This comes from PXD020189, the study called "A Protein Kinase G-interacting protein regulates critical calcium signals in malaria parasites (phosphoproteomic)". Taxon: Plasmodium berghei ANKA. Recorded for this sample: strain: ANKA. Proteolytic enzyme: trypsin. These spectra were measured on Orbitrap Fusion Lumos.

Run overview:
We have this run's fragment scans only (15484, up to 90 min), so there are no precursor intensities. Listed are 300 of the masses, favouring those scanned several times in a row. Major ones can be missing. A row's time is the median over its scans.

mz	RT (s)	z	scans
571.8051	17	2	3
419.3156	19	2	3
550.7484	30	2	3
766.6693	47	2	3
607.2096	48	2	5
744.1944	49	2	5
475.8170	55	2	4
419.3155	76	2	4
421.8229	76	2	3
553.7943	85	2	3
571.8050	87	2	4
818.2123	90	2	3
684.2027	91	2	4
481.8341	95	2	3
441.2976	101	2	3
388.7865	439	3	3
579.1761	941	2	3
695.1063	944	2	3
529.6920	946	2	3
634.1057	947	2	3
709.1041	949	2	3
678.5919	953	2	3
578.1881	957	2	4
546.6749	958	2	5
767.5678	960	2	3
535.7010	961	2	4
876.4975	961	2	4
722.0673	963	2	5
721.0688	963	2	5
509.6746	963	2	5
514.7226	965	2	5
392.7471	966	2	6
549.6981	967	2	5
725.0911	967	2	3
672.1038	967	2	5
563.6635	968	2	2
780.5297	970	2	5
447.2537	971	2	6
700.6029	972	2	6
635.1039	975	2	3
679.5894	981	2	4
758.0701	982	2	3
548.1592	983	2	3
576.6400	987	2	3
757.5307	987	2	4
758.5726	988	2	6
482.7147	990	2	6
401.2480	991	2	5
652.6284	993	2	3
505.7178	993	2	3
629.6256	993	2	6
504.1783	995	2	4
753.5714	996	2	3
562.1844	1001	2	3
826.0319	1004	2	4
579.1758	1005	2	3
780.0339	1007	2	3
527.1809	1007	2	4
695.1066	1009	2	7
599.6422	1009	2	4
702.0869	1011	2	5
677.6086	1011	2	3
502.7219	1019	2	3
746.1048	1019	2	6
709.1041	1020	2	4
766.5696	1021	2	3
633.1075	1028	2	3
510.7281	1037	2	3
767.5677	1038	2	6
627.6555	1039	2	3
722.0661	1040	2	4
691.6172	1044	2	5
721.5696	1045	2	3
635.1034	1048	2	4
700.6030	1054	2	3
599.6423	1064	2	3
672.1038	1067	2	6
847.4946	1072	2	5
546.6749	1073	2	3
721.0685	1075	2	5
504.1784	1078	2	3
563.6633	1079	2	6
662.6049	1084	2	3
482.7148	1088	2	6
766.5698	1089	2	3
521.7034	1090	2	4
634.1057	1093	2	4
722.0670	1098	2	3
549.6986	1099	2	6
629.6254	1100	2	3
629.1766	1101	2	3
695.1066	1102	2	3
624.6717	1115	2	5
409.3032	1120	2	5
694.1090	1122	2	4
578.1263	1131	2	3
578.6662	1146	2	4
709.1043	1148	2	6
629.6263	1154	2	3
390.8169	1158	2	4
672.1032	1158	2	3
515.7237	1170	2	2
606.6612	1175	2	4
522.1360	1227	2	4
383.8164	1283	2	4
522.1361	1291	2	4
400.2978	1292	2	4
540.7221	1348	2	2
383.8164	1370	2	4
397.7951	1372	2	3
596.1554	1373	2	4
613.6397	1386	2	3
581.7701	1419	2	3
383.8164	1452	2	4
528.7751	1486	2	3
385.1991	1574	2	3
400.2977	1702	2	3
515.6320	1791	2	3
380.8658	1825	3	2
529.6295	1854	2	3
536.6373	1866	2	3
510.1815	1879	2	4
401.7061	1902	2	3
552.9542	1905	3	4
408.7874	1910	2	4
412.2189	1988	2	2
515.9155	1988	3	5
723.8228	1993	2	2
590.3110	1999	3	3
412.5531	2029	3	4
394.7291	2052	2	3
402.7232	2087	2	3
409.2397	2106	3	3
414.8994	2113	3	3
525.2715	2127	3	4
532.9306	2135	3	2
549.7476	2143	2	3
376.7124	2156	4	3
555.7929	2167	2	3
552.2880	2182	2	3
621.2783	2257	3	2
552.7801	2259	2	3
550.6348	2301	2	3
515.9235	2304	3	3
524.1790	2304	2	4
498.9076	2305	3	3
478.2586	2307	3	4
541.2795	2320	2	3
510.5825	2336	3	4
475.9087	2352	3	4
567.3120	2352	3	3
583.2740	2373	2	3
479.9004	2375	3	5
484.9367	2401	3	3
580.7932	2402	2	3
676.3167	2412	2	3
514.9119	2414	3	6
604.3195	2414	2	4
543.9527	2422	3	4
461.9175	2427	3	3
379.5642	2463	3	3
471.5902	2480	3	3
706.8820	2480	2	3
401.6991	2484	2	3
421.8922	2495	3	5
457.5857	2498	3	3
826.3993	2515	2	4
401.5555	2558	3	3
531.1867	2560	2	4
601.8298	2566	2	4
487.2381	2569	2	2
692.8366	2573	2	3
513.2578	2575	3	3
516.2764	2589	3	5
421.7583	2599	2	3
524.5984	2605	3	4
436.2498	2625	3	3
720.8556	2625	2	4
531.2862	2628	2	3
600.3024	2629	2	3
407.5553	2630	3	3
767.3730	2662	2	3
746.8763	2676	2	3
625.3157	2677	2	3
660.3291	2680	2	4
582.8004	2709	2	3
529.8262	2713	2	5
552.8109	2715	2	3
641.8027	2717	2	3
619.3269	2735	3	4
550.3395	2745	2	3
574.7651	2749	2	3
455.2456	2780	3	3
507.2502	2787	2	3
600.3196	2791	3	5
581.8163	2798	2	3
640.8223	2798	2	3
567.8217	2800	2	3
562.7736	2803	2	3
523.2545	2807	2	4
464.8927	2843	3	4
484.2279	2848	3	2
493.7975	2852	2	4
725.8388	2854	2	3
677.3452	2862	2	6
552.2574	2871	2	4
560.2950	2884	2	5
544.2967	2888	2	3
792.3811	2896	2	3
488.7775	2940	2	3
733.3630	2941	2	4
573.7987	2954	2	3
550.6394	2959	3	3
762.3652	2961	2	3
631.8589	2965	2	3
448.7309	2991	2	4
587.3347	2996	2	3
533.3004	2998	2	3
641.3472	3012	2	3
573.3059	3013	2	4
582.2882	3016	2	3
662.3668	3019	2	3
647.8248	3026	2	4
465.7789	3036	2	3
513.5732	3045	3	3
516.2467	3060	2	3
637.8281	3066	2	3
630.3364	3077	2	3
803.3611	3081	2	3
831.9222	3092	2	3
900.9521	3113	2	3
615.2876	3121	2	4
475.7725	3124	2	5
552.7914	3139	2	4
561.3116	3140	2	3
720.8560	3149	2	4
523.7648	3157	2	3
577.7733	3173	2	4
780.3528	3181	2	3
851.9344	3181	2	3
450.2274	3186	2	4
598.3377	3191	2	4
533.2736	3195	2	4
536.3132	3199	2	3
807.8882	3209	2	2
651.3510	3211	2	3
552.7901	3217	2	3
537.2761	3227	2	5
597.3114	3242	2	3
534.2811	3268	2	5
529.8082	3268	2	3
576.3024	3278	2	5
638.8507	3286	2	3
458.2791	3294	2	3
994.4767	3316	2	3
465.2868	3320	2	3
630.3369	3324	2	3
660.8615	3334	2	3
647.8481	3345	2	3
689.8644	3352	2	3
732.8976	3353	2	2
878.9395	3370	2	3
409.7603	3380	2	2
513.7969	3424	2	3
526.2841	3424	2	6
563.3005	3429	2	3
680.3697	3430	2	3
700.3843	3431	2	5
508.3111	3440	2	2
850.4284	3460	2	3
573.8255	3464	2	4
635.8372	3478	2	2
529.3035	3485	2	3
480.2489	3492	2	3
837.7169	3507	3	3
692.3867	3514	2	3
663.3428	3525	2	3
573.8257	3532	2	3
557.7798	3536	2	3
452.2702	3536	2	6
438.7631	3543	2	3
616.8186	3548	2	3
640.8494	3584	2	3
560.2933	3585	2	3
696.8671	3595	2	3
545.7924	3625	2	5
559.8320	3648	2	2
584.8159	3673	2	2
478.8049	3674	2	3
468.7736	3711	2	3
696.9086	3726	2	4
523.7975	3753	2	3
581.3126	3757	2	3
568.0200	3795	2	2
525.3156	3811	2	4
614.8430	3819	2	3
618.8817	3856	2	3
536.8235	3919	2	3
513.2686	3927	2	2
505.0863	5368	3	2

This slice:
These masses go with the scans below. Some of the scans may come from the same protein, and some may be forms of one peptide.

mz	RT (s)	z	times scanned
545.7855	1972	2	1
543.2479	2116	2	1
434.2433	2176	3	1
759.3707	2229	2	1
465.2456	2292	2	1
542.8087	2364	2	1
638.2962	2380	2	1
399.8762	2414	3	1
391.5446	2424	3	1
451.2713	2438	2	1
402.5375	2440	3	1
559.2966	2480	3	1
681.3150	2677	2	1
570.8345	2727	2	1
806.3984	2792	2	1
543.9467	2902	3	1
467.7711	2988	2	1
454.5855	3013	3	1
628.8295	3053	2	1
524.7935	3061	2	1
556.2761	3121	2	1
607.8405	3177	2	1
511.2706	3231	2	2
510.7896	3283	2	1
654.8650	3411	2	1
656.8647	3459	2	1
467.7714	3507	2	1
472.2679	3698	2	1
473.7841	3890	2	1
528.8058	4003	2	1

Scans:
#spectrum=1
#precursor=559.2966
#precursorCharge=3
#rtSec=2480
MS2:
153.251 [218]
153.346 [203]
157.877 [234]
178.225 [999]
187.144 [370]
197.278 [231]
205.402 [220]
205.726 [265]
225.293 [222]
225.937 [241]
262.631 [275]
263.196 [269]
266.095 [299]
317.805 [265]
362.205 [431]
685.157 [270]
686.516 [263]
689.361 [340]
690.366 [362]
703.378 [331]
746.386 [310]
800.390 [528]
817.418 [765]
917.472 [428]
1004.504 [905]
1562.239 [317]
Possible peptides: {"LKDFNQINNNLNTK": "90%"}
Assigned peaks:
ion	m/z
y3	362.205
y6	703.378
b6	746.386
y7-NH3	800.390
y7	817.418

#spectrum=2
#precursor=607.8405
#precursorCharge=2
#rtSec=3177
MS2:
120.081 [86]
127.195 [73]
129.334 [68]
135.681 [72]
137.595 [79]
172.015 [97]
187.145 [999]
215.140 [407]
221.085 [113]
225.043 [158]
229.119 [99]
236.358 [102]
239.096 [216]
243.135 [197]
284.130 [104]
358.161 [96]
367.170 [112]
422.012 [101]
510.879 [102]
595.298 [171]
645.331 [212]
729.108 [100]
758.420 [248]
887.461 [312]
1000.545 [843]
Possible peptides: {"TIIEINNEIR": "90%"}
Assigned peaks:
ion	m/z
a2	187.145
b2	215.140
internal IE	243.135
y5	645.331
y6	758.420
y7	887.461
y8	1000.545

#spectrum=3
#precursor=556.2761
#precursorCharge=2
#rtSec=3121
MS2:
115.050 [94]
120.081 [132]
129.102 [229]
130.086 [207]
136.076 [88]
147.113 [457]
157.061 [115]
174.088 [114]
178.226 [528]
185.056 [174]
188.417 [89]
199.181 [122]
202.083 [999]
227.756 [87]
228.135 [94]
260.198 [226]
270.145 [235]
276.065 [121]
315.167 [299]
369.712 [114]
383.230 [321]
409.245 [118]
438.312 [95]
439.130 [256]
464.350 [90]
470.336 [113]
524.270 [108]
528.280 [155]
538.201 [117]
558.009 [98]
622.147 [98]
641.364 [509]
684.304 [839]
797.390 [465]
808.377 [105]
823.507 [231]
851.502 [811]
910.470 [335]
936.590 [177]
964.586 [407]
Possible peptides: {"SNLIC[Carbamidomethyl]DYVK": "99%"}
Assigned peaks:
ion	m/z
y1-H2O	129.102
y1-NH3	130.086
imm(Y)	136.076
y1	147.113
a2	174.088
b2-NH3	185.056
b2	202.083
internal NL	228.135
internal C[Carbamidomethyl]D	276.065
b3	315.167
y3	409.245
internal C[Carbamidomethyl]DY	439.130
y4	524.270
internal C[Carbamidomethyl]DYV	538.201
y5	684.304
y6	797.390
y7	910.470

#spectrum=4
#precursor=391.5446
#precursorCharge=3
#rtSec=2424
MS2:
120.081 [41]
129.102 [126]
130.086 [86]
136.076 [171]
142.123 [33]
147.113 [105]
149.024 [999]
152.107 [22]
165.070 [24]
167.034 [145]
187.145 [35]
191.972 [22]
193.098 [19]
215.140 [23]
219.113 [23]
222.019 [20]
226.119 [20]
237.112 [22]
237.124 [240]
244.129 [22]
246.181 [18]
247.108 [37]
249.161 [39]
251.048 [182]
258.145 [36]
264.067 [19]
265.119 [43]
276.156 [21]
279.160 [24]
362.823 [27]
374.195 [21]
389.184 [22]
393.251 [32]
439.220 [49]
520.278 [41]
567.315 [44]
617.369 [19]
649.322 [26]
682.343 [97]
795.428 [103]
Possible peptides: {"LTYLDKYEK": "99%"}
Assigned peaks:
ion	m/z
y1-H2O	129.102
y1-NH3	130.086
imm(Y)	136.076
y1	147.113
a2	187.145
b2	215.140
y2-H2O	258.145
y2	276.156
y3	439.220
internal YLDK	520.278
y4	567.315
y5	682.343
y6	795.428

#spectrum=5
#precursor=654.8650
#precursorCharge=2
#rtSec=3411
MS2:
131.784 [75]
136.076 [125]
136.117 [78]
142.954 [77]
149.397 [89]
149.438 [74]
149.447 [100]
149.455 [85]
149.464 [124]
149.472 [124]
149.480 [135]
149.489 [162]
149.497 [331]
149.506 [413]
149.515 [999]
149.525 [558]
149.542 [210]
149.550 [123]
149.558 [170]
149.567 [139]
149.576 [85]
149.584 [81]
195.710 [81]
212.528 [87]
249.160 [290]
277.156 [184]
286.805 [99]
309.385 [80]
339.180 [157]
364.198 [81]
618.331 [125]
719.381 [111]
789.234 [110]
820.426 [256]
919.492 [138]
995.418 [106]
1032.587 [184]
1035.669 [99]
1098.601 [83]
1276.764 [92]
Possible peptides: {"YILVTTPTC[Carbamidomethyl]IK": "99%"}
Assigned peaks:
ion	m/z
imm(Y)	136.076
a2	249.160
b2	277.156
y5	618.331
y6	719.381
y7	820.426
y8	919.492
y9	1032.587

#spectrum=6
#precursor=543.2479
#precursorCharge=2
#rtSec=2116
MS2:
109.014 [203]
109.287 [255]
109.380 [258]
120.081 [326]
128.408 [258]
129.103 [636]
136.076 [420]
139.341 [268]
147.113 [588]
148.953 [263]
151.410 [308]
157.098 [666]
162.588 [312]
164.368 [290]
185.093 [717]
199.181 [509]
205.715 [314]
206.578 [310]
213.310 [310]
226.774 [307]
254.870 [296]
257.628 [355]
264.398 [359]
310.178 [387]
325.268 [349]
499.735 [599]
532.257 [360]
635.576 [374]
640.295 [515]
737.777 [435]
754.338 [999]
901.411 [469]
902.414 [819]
Possible peptides: {"SPFNSNEYK": "99%"}
Assigned peaks:
ion	m/z
imm(F)	120.081
y1-H2O	129.103
imm(Y)	136.076
y1	147.113
a2	157.098
b2	185.093
y2	310.178
y8^2	499.735
y5	640.295
y6	754.338
y7	901.411

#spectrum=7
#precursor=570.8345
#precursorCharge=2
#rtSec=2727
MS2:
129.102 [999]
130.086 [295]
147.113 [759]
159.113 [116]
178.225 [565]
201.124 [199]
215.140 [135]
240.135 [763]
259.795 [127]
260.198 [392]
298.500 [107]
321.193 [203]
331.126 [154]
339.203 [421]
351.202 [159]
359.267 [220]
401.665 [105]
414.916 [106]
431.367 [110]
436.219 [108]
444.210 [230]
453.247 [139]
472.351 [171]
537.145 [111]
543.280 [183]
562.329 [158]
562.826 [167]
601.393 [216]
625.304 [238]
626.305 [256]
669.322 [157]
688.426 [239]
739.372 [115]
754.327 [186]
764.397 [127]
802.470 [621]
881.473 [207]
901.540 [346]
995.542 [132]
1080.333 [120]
Possible peptides: {"[Gln->pyro-Glu]-QKVNSEIVIK": "99%"}
Assigned peaks:
ion	m/z
y1-H2O	129.102
y1-NH3	130.086
y1	147.113
b2	240.135
y2	260.198
b3-H2O	321.193
internal NSE	331.126
b3	339.203
y3	359.267
b4-NH3	436.219
internal NSEI	444.210
b4	453.247
y4	472.351
parent-NH3^2	562.329
parent-NH3^2+i	562.826
y5	601.393
b6	669.322
y6	688.426
b7-H2O	764.397
y7	802.470
b8	881.473
y8	901.540

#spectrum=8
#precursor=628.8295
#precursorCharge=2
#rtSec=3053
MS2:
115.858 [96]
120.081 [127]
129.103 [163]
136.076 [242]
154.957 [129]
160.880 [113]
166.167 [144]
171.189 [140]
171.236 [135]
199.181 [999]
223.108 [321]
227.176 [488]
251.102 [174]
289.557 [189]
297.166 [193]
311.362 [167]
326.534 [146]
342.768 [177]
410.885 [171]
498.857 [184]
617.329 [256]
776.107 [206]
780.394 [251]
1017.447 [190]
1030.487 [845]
Possible peptides: {"LLSYYIENNK": "90%"}
Assigned peaks:
ion	m/z
y1-H2O	129.103
imm(Y)	136.076
a2	199.181
internal SY-CO	223.108
b2	227.176
internal SY	251.102
y5	617.329
y6	780.394
y8	1030.487

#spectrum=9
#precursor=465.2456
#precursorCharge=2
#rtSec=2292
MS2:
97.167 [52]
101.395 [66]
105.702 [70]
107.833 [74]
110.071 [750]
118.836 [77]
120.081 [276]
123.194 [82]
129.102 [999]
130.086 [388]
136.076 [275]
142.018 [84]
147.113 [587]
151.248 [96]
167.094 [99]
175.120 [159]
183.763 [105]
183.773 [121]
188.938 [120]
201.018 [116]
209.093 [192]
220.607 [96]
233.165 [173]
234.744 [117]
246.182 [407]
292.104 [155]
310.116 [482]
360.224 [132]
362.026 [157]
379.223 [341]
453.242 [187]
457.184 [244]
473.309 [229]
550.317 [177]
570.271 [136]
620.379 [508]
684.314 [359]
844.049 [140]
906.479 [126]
Possible peptides: {"DGHFLNVK": "99%"}
Assigned peaks:
ion	m/z
imm(H)	110.071
imm(F)	120.081
y1-H2O	129.102
y1-NH3	130.086
y1	147.113
y2	246.182
b3-H2O	292.104
b3	310.116
y3	360.224
y6^2	379.223
b4	457.184
y4	473.309
b5	570.271
y5	620.379
b6	684.314

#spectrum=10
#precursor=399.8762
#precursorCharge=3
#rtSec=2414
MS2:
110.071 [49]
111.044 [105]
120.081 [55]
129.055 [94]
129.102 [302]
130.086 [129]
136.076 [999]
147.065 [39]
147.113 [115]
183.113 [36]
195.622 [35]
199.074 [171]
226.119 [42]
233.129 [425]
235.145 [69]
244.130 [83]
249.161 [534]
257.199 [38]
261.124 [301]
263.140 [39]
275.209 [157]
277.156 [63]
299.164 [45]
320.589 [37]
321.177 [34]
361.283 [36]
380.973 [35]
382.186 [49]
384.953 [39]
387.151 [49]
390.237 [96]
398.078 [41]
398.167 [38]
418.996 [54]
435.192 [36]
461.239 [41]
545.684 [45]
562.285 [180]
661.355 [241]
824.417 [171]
Possible peptides: {"YIPYVGDDKK": "99%"}
Assigned peaks:
ion	m/z
y1-H2O	129.102
y1-NH3	130.086
imm(Y)	136.076
y1	147.113
y3^2	195.622
internal PY-CO	233.129
internal YV-CO	235.145
y4-H2O^2	244.130
a2	249.161
y2-H2O	257.199
internal PY	261.124
internal YV	263.140
y2	275.209
b2	277.156
internal VGDD	387.151
y3	390.237
internal YVGD	435.192
y8^2	461.239
y5	562.285
y6	661.355
y7	824.417

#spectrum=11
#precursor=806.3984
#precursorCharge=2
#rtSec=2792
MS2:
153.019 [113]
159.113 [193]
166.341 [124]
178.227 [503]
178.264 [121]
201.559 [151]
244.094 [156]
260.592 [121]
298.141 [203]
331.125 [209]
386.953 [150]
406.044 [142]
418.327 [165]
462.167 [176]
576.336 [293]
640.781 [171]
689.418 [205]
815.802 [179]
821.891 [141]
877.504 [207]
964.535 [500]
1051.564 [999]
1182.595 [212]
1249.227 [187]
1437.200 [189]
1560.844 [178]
Possible peptides: {"VSENMSSTSLTNTIK": "90%"}
Assigned peaks:
ion	m/z
a2	159.113
internal EN	244.094
b3-H2O	298.141
internal SEN	331.125
internal SENM	462.167
y5	576.336
y6	689.418
y8	877.504
y9	964.535
y10	1051.564
y11	1182.595

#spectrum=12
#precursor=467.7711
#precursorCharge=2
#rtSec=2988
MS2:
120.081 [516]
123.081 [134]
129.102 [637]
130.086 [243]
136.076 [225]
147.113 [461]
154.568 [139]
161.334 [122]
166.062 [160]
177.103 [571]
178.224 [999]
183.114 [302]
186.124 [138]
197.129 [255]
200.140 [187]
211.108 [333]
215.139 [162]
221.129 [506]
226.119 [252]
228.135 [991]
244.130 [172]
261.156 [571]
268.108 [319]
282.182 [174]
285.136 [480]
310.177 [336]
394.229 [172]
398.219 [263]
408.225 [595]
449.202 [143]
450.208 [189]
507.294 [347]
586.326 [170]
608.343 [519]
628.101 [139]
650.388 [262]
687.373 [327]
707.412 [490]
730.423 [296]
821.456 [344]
Possible peptides: {"LNVTVFNK": "99%"}
Assigned peaks:
ion	m/z
imm(F)	120.081
y1-H2O	129.102
y1-NH3	130.086
y1	147.113
a2	200.140
b2-NH3	211.108
b2	228.135
y2-NH3	244.130
y2	261.156
b3-NH3	310.177
y3	408.225
y4	507.294
y5	608.343
y6	707.412
y7	821.456

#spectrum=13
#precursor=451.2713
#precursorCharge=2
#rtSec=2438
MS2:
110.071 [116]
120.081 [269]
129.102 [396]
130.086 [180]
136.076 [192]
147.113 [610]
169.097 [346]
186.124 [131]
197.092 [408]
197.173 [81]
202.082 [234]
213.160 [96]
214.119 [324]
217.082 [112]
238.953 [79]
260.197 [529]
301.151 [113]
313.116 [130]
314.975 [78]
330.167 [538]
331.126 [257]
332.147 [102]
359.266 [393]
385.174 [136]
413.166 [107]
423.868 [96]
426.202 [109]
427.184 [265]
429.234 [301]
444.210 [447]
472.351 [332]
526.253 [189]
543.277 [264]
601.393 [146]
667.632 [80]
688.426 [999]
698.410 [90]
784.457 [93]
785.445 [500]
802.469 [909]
Relative to scan 7, the neutral mass is about 239.13 Da lighter. The peaks in common include scan 7's y1, y2, y3, y4, y5, y6 and y7. Shifted by that mass: scan 7's b4 to 214.119 (b2 here).
Possible peptides: {"VNSEIVIK": "99%"}
Assigned peaks:
ion	m/z
y1-H2O	129.102
y1-NH3	130.086
y1	147.113
a2	186.124
b2-NH3	197.092
internal NS	202.082
internal IV	213.160
b2	214.119
internal SE	217.082
y2	260.197
b3	301.151
internal NSE-H2O	313.116
internal SEI	330.167
internal NSE	331.126
y3	359.266
b4-NH3	413.166
internal SEIV	429.234
internal NSEI	444.210
y4	472.351
b5-NH3	526.253
b5	543.277
y5	601.393
y6	688.426
y7-H2O	784.457
y7-NH3	785.445
y7	802.469

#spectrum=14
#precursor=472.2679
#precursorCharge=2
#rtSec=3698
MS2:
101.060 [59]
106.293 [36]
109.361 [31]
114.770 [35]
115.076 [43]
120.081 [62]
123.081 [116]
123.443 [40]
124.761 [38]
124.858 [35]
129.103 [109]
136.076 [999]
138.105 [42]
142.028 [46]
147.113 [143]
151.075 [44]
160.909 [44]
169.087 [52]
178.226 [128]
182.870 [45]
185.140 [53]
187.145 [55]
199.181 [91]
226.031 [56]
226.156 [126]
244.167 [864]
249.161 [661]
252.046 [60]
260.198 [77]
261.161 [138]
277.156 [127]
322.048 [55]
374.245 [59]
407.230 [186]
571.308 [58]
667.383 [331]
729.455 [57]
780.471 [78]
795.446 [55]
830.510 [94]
Possible peptides: {"YLFLYPK": "98%"}
Assigned peaks:
ion	m/z
imm(F)	120.081
y1-H2O	129.103
imm(Y)	136.076
y1	147.113
y2-H2O	226.156
y2	244.167
a2	249.161
internal LF	261.161
b2	277.156
internal LFL	374.245
y3	407.230
y5	667.383
y6	780.471

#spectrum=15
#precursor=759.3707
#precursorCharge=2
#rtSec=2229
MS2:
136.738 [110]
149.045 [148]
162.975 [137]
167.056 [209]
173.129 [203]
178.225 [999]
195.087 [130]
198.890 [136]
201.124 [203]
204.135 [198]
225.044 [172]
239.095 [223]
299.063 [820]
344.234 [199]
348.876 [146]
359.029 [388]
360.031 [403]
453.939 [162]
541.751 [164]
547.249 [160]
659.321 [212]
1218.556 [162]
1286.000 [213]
Possible peptides: {"SIVSYNHLGNNDGK": "90%"}
Assigned peaks:
ion	m/z
a2	173.129
b2	201.124
y2	204.135
y5	547.249
y12^2	659.321
y11	1218.556

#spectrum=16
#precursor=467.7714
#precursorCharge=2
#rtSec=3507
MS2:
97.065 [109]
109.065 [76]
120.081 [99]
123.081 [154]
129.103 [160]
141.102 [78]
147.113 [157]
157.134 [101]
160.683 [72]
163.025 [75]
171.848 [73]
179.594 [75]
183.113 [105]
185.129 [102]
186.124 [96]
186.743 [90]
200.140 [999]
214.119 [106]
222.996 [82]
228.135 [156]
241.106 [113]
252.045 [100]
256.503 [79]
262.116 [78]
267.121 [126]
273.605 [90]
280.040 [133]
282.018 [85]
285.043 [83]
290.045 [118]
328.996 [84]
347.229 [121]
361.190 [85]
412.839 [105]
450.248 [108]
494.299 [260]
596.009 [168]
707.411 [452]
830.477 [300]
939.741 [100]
Possible peptides: {"NINVFSLK": "60%"}
Assigned peaks:
ion	m/z
imm(F)	120.081
y1-H2O	129.103
y1	147.113
a2	200.140
b2	228.135
y3	347.229
internal NVF	361.190
y4	494.299
y6	707.411

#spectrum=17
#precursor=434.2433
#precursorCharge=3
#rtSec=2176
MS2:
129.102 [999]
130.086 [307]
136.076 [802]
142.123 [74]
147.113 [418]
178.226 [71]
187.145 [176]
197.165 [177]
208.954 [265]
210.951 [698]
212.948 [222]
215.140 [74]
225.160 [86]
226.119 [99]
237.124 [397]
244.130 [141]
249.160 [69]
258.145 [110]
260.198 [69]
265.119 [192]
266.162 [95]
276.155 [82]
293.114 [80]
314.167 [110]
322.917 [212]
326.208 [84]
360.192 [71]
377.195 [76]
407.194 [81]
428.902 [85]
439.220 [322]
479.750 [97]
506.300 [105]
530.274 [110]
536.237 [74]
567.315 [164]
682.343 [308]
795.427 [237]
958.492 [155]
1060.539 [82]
Compared with scan 4, the neutral mass is about 128.10 Da heavier. Shared peaks include that scan's y1, y2, y3, y4, y5 and y6.
Possible peptides: {"KLTYLDKYEK": "99%"}
Assigned peaks:
ion	m/z
y1-H2O	129.102
y1-NH3	130.086
imm(Y)	136.076
y1	147.113
internal LT-CO	187.145
internal LT	215.140
b2-NH3	225.160
internal TY-CO	237.124
internal DK	244.130
y2-H2O	258.145
internal TY	265.119
y2	276.155
internal YE	293.114
b3-NH3	326.208
internal DKY	407.194
y3	439.220
y7^2	479.750
b4	506.300
y8^2	530.274
internal DKYE	536.237
y4	567.315
y5	682.343
y6	795.427
y7	958.492

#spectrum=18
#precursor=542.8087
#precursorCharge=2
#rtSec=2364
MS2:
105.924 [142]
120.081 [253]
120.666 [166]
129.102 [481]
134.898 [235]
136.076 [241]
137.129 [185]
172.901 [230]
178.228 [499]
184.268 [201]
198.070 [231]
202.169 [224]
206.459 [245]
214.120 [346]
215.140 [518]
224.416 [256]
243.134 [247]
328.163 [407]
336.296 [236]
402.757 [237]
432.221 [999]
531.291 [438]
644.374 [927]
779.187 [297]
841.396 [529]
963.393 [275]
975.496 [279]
Possible peptides: {"VNNILVGNNK": "99%"}
Assigned peaks:
ion	m/z
y1-H2O	129.102
b2	214.120
b3	328.163
y4	432.221
y5	531.291
y6	644.374

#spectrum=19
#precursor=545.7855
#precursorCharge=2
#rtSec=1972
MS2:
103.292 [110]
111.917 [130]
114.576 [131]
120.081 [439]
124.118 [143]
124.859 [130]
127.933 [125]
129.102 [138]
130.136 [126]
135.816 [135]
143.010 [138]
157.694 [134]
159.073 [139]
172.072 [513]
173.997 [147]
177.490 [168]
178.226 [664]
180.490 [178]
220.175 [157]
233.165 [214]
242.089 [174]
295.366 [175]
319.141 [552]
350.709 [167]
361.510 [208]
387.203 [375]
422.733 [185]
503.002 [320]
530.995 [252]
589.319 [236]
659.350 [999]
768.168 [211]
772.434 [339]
Possible peptides: {"GNFIAANQQK": "90%"}
Assigned peaks:
ion	m/z
imm(F)	120.081
y1-H2O	129.102
b2	172.072
b3	319.141
y6	659.350
y7	772.434

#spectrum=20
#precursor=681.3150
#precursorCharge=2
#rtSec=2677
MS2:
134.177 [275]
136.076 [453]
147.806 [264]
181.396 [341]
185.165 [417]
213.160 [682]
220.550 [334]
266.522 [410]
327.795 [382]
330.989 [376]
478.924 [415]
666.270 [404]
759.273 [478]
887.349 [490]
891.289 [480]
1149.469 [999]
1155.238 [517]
Possible peptides: {"VLYVQC[Carbamidomethyl]EYC[Carbamidomethyl]K": "90%"}
Assigned peaks:
ion	m/z
imm(Y)	136.076
a2	185.165
b2	213.160
y5	759.273
y6	887.349
y8	1149.469

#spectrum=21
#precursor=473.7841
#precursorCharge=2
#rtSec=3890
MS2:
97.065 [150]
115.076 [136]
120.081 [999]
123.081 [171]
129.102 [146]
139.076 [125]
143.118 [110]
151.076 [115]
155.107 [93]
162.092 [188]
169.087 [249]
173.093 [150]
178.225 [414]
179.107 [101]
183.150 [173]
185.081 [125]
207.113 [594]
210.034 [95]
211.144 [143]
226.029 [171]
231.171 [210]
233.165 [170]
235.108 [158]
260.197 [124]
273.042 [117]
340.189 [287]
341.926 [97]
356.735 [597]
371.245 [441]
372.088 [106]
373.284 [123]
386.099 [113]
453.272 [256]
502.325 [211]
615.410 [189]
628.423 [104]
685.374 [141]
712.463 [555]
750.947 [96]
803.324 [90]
Possible peptides: {"FSPIEILK": "99%"}
Assigned peaks:
ion	m/z
imm(F)	120.081
y1-H2O	129.102
internal PI-CO	183.150
a2	207.113
internal PI	211.144
b2	235.108
y2	260.197
internal PIE	340.189
y6^2	356.735
y3	373.284
internal PIEI	453.272
y4	502.325
y5	615.410
y6	712.463

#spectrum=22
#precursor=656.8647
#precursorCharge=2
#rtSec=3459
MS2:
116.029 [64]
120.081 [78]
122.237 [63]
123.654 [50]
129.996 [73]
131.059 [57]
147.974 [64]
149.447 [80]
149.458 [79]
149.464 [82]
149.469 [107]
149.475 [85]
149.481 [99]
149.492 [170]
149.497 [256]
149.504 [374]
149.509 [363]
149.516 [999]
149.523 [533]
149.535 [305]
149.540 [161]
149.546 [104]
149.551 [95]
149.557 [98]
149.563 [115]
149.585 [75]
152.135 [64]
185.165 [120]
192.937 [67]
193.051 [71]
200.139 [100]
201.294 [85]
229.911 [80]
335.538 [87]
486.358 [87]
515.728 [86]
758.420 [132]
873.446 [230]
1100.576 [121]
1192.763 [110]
Possible peptides: {"IVNIDNIENIR": "90%"}
Assigned peaks:
ion	m/z
a2	185.165
y6	758.420
y7	873.446
y9	1100.576

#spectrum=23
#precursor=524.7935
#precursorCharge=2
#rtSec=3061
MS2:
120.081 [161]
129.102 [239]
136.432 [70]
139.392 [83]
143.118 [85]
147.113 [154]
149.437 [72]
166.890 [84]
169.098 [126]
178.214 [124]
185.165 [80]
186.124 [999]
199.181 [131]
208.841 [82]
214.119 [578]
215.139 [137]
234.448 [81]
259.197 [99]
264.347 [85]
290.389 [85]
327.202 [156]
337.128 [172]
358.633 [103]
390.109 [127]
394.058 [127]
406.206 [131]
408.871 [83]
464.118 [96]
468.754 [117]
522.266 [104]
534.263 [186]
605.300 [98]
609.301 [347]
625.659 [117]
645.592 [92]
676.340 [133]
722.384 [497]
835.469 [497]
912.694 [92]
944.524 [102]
Possible peptides: {"NVIISFNNK": "90%"}
Assigned peaks:
ion	m/z
imm(F)	120.081
y1-H2O	129.102
y1	147.113
a2	186.124
b2	214.119
b3	327.202
y4	522.266
y5	609.301
y6	722.384
y7	835.469

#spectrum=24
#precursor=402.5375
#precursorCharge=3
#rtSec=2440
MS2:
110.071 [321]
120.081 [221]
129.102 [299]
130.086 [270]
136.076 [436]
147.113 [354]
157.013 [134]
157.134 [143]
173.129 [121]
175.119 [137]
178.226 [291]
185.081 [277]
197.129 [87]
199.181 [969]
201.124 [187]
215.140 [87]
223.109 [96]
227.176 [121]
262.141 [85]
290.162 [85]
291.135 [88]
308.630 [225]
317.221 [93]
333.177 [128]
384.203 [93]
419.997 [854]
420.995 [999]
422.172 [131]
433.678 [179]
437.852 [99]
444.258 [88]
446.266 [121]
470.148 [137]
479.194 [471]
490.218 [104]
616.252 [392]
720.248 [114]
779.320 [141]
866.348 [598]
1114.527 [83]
Possible peptides: {"LLISYHGC[Carbamidomethyl]DK": "99%"}
Assigned peaks:
ion	m/z
imm(H)	110.071
y1-H2O	129.102
y1-NH3	130.086
imm(Y)	136.076
y1	147.113
internal IS-CO	173.129
a2	199.181
internal IS	201.124
b2	227.176
y2	262.141
y5^2	308.630
y3	422.172
y7^2	433.678
internal HGC[Carbamidomethyl]D	470.148
y4	479.194
y8^2	490.218
y5	616.252
y6	779.320
y7	866.348

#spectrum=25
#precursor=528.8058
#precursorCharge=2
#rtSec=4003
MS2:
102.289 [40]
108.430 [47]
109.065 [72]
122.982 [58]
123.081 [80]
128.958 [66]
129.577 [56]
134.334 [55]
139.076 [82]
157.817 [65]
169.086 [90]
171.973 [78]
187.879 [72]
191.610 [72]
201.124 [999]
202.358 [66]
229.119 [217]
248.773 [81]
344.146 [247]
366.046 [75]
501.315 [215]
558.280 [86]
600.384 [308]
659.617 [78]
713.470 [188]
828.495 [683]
Possible peptides: {"DIDLVNVIR": "99%"}
Assigned peaks:
ion	m/z
a2	201.124
b2	229.119
b3	344.146
y4	501.315
y5	600.384
y6	713.470
y7	828.495

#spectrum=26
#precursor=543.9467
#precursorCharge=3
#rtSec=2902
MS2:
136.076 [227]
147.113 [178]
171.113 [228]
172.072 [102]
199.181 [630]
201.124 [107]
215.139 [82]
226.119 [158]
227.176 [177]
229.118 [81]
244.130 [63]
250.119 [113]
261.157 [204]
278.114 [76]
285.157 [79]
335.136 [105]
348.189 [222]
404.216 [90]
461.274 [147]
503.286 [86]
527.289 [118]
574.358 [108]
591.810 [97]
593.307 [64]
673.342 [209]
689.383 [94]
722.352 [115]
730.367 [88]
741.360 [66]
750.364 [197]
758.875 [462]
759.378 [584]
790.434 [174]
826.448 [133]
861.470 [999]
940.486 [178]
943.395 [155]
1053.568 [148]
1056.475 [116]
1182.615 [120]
Possible peptides: {"IGNYELNHDILSNK": "99%"}
Assigned peaks:
ion	m/z
imm(Y)	136.076
y1	147.113
b2	171.113
internal GN	172.072
internal IL-CO	199.181
internal LS	201.124
internal IL	227.176
internal DI	229.118
y2-NH3	244.130
internal NY-CO	250.119
y2	261.157
internal NY	278.114
b3	285.157
internal GNY	335.136
y3	348.189
y4	461.274
y9^2	527.289
y5	574.358
y10^2	591.810
y11^2	673.342
y6	689.383
y12^2	730.367
y13-NH3^2	750.364
y13^2	758.875
y13^2+i	759.378
y7	826.448
y8	940.486
y9	1053.568
b9	1056.475
y10	1182.615

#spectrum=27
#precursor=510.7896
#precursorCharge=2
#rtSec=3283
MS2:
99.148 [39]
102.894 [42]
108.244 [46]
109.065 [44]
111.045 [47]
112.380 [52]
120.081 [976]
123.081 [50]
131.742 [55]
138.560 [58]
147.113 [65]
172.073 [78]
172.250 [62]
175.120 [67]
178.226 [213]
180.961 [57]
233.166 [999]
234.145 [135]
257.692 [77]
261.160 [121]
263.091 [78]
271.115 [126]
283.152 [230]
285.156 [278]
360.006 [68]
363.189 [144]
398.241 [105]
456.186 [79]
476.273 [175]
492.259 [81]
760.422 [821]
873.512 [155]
Possible peptides: {"FLGNIIESK": "99%"}
Assigned peaks:
ion	m/z
imm(F)	120.081
y1	147.113
internal GN	172.073
a2	233.166
y2	234.145
b2	261.160
internal LGN	285.156
y3	363.189
internal LGNI	398.241
y4	476.273
y7	760.422
y8	873.512

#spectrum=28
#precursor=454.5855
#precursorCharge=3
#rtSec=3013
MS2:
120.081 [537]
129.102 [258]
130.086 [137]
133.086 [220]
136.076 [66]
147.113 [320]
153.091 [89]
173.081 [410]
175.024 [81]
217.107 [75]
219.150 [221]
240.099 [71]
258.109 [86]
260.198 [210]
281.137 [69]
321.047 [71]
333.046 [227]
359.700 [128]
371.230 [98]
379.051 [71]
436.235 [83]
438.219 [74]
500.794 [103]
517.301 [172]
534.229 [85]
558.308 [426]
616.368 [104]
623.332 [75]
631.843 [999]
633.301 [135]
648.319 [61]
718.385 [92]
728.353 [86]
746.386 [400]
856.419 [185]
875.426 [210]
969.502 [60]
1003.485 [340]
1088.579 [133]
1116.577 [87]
Possible peptides: {"VFDRDLVEQIK": "99%"}
Assigned peaks:
ion	m/z
imm(F)	120.081
y1-H2O	129.102
y1-NH3	130.086
y1	147.113
a2	219.150
internal EQ-H2O	240.099
internal EQ	258.109
y2	260.198
y3-NH3	371.230
y8^2	500.794
y4	517.301
internal FDRD	534.229
y9^2	558.308
y5	616.368
y10-NH3^2	623.332
y10^2	631.843
b5	633.301
b6	746.386

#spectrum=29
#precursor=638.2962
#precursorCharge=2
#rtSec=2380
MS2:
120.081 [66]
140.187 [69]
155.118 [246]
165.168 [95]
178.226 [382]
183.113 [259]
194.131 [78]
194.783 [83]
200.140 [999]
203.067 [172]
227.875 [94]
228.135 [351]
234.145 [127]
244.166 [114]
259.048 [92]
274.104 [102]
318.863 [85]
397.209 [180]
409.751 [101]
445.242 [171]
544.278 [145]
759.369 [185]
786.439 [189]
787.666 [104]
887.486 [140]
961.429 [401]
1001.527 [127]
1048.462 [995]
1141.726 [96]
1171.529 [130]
Possible peptides: {"NLSSDSQFYSK": "99%"}
Assigned peaks:
ion	m/z
imm(F)	120.081
a2	200.140
internal SD	203.067
b2	228.135
y2	234.145
y3	397.209
y4	544.278
y6	759.369
y8	961.429
y9	1048.462

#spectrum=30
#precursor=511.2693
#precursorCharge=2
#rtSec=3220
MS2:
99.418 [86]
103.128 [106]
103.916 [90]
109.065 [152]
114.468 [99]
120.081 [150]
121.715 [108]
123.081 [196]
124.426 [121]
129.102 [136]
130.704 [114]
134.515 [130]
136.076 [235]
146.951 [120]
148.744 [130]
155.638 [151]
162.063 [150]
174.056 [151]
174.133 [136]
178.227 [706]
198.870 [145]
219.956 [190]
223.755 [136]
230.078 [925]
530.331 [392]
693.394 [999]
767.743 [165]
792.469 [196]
Possible peptides: {"DNVYEIIR": "90%"}
Assigned peaks:
ion	m/z
imm(Y)	136.076
b2	230.078
y4	530.331
y5	693.394
y6	792.469

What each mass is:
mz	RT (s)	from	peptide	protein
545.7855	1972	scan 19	GNFIAANQQK	inositol-3-phosphate synthase (A0A509ANT7)
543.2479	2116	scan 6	SPFNSNEYK	inositol-3-phosphate synthase (A0A509ANT7)
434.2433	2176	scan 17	KLTYLDKYEK	inositol-3-phosphate synthase (A0A509ANT7)
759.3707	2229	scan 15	SIVSYNHLGNNDGK	inositol-3-phosphate synthase (A0A509ANT7)
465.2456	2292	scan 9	DGHFLNVK	inositol-3-phosphate synthase (A0A509ANT7)
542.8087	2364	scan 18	VNNILVGNNK	inositol-3-phosphate synthase (A0A509ANT7)
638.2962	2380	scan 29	NLSSDSQFYSK	inositol-3-phosphate synthase (A0A509ANT7)
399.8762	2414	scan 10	YIPYVGDDKK	inositol-3-phosphate synthase (A0A509ANT7)
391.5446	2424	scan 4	LTYLDKYEK	inositol-3-phosphate synthase (A0A509ANT7)
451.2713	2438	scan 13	VNSEIVIK	inositol-3-phosphate synthase (A0A509ANT7)
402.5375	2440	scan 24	LLISYHGC[Carbamidomethyl]DK	Uncharacterized protein (A0A509AN02)
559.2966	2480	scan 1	LKDFNQINNNLNTK	Uncharacterized protein (A0A509ALD7)
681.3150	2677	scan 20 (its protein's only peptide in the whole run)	VLYVQC[Carbamidomethyl]EYC[Carbamidomethyl]K	non-specific serine/threonine protein kinase (A0A509AMT3) (rests on one peptide)
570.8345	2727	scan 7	[Gln->pyro-Glu]-QKVNSEIVIK	inositol-3-phosphate synthase (A0A509ANT7)
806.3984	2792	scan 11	VSENMSSTSLTNTIK	inositol-3-phosphate synthase (A0A509ANT7)
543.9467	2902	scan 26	IGNYELNHDILSNK	inositol-3-phosphate synthase (A0A509ANT7)
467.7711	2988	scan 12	LNVTVFNK	ubiquitinyl hydrolase 1 (A0A509ARJ5)
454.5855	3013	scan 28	VFDRDLVEQIK	inositol-3-phosphate synthase (A0A509ANT7)
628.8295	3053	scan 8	LLSYYIENNK	ubiquitinyl hydrolase 1 (A0A509ARJ5)
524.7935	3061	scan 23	NVIISFNNK	Uncharacterized protein (A0A509AN02)
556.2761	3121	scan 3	SNLIC[Carbamidomethyl]DYVK	inositol-3-phosphate synthase (A0A509ANT7)
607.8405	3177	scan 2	TIIEINNEIR	ubiquitinyl hydrolase 1 (A0A509ARJ5)
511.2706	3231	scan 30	DNVYEIIR	ubiquitinyl hydrolase 1 (A0A509ARJ5)
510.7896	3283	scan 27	FLGNIIESK	Uncharacterized protein (A0A509AN02)
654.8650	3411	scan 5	YILVTTPTC[Carbamidomethyl]IK	ubiquitinyl hydrolase 1 (A0A509ARJ5)
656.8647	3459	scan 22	IVNIDNIENIR	Uncharacterized protein (A0A509ALD7)
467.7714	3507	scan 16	NINVFSLK (uncertain)	Uncharacterized protein (A0A509AN02), if the peptide is right
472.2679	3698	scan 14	YLFLYPK	Uncharacterized protein (A0A509AN02)
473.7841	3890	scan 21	FSPIEILK	ubiquitinyl hydrolase 1 (A0A509ARJ5)
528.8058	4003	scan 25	DIDLVNVIR	ubiquitinyl hydrolase 1 (A0A509ARJ5)

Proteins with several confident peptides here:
- Scans 1 and 22: 2 peptides of Uncharacterized protein (PBANKA_0910000, A0A509ALD7). These scans cover residues 637-647 and 827-840 of its 1730 residues.
- Scans 2, 5, 8, 12, 21, 25 and 30: 7 peptides of ubiquitinyl hydrolase 1 (PBANKA_1033800, A0A509ARJ5). These scans cover residues 28-35, 1046-1053, 1259-1268, 4060-4070, 4207-4215, 4906-4913 and 5697-5706 of its 6521 residues.
- Scans 3, 4, 6, 7, 9, 10, 11, 13, 15, 17, 18, 19, 26, 28 and 29: 15 peptides of inositol-3-phosphate synthase (PBANKA_1111400, A0A509ANT7). These scans cover residues 23-30, 106-115, 179-189, 204-213, 215-224, 353-377, 382-390, 441-460, 517-545 and 565-573 of its 607 residues.
- Scans 14, 23, 24 and 27: 4 peptides of Uncharacterized protein (PBANKA_1308000, A0A509AN02). These scans cover residues 4533-4541, 6038-6044, 6319-6328 and 6465-6473 of its 6692 residues. Scan 16 may belong here too.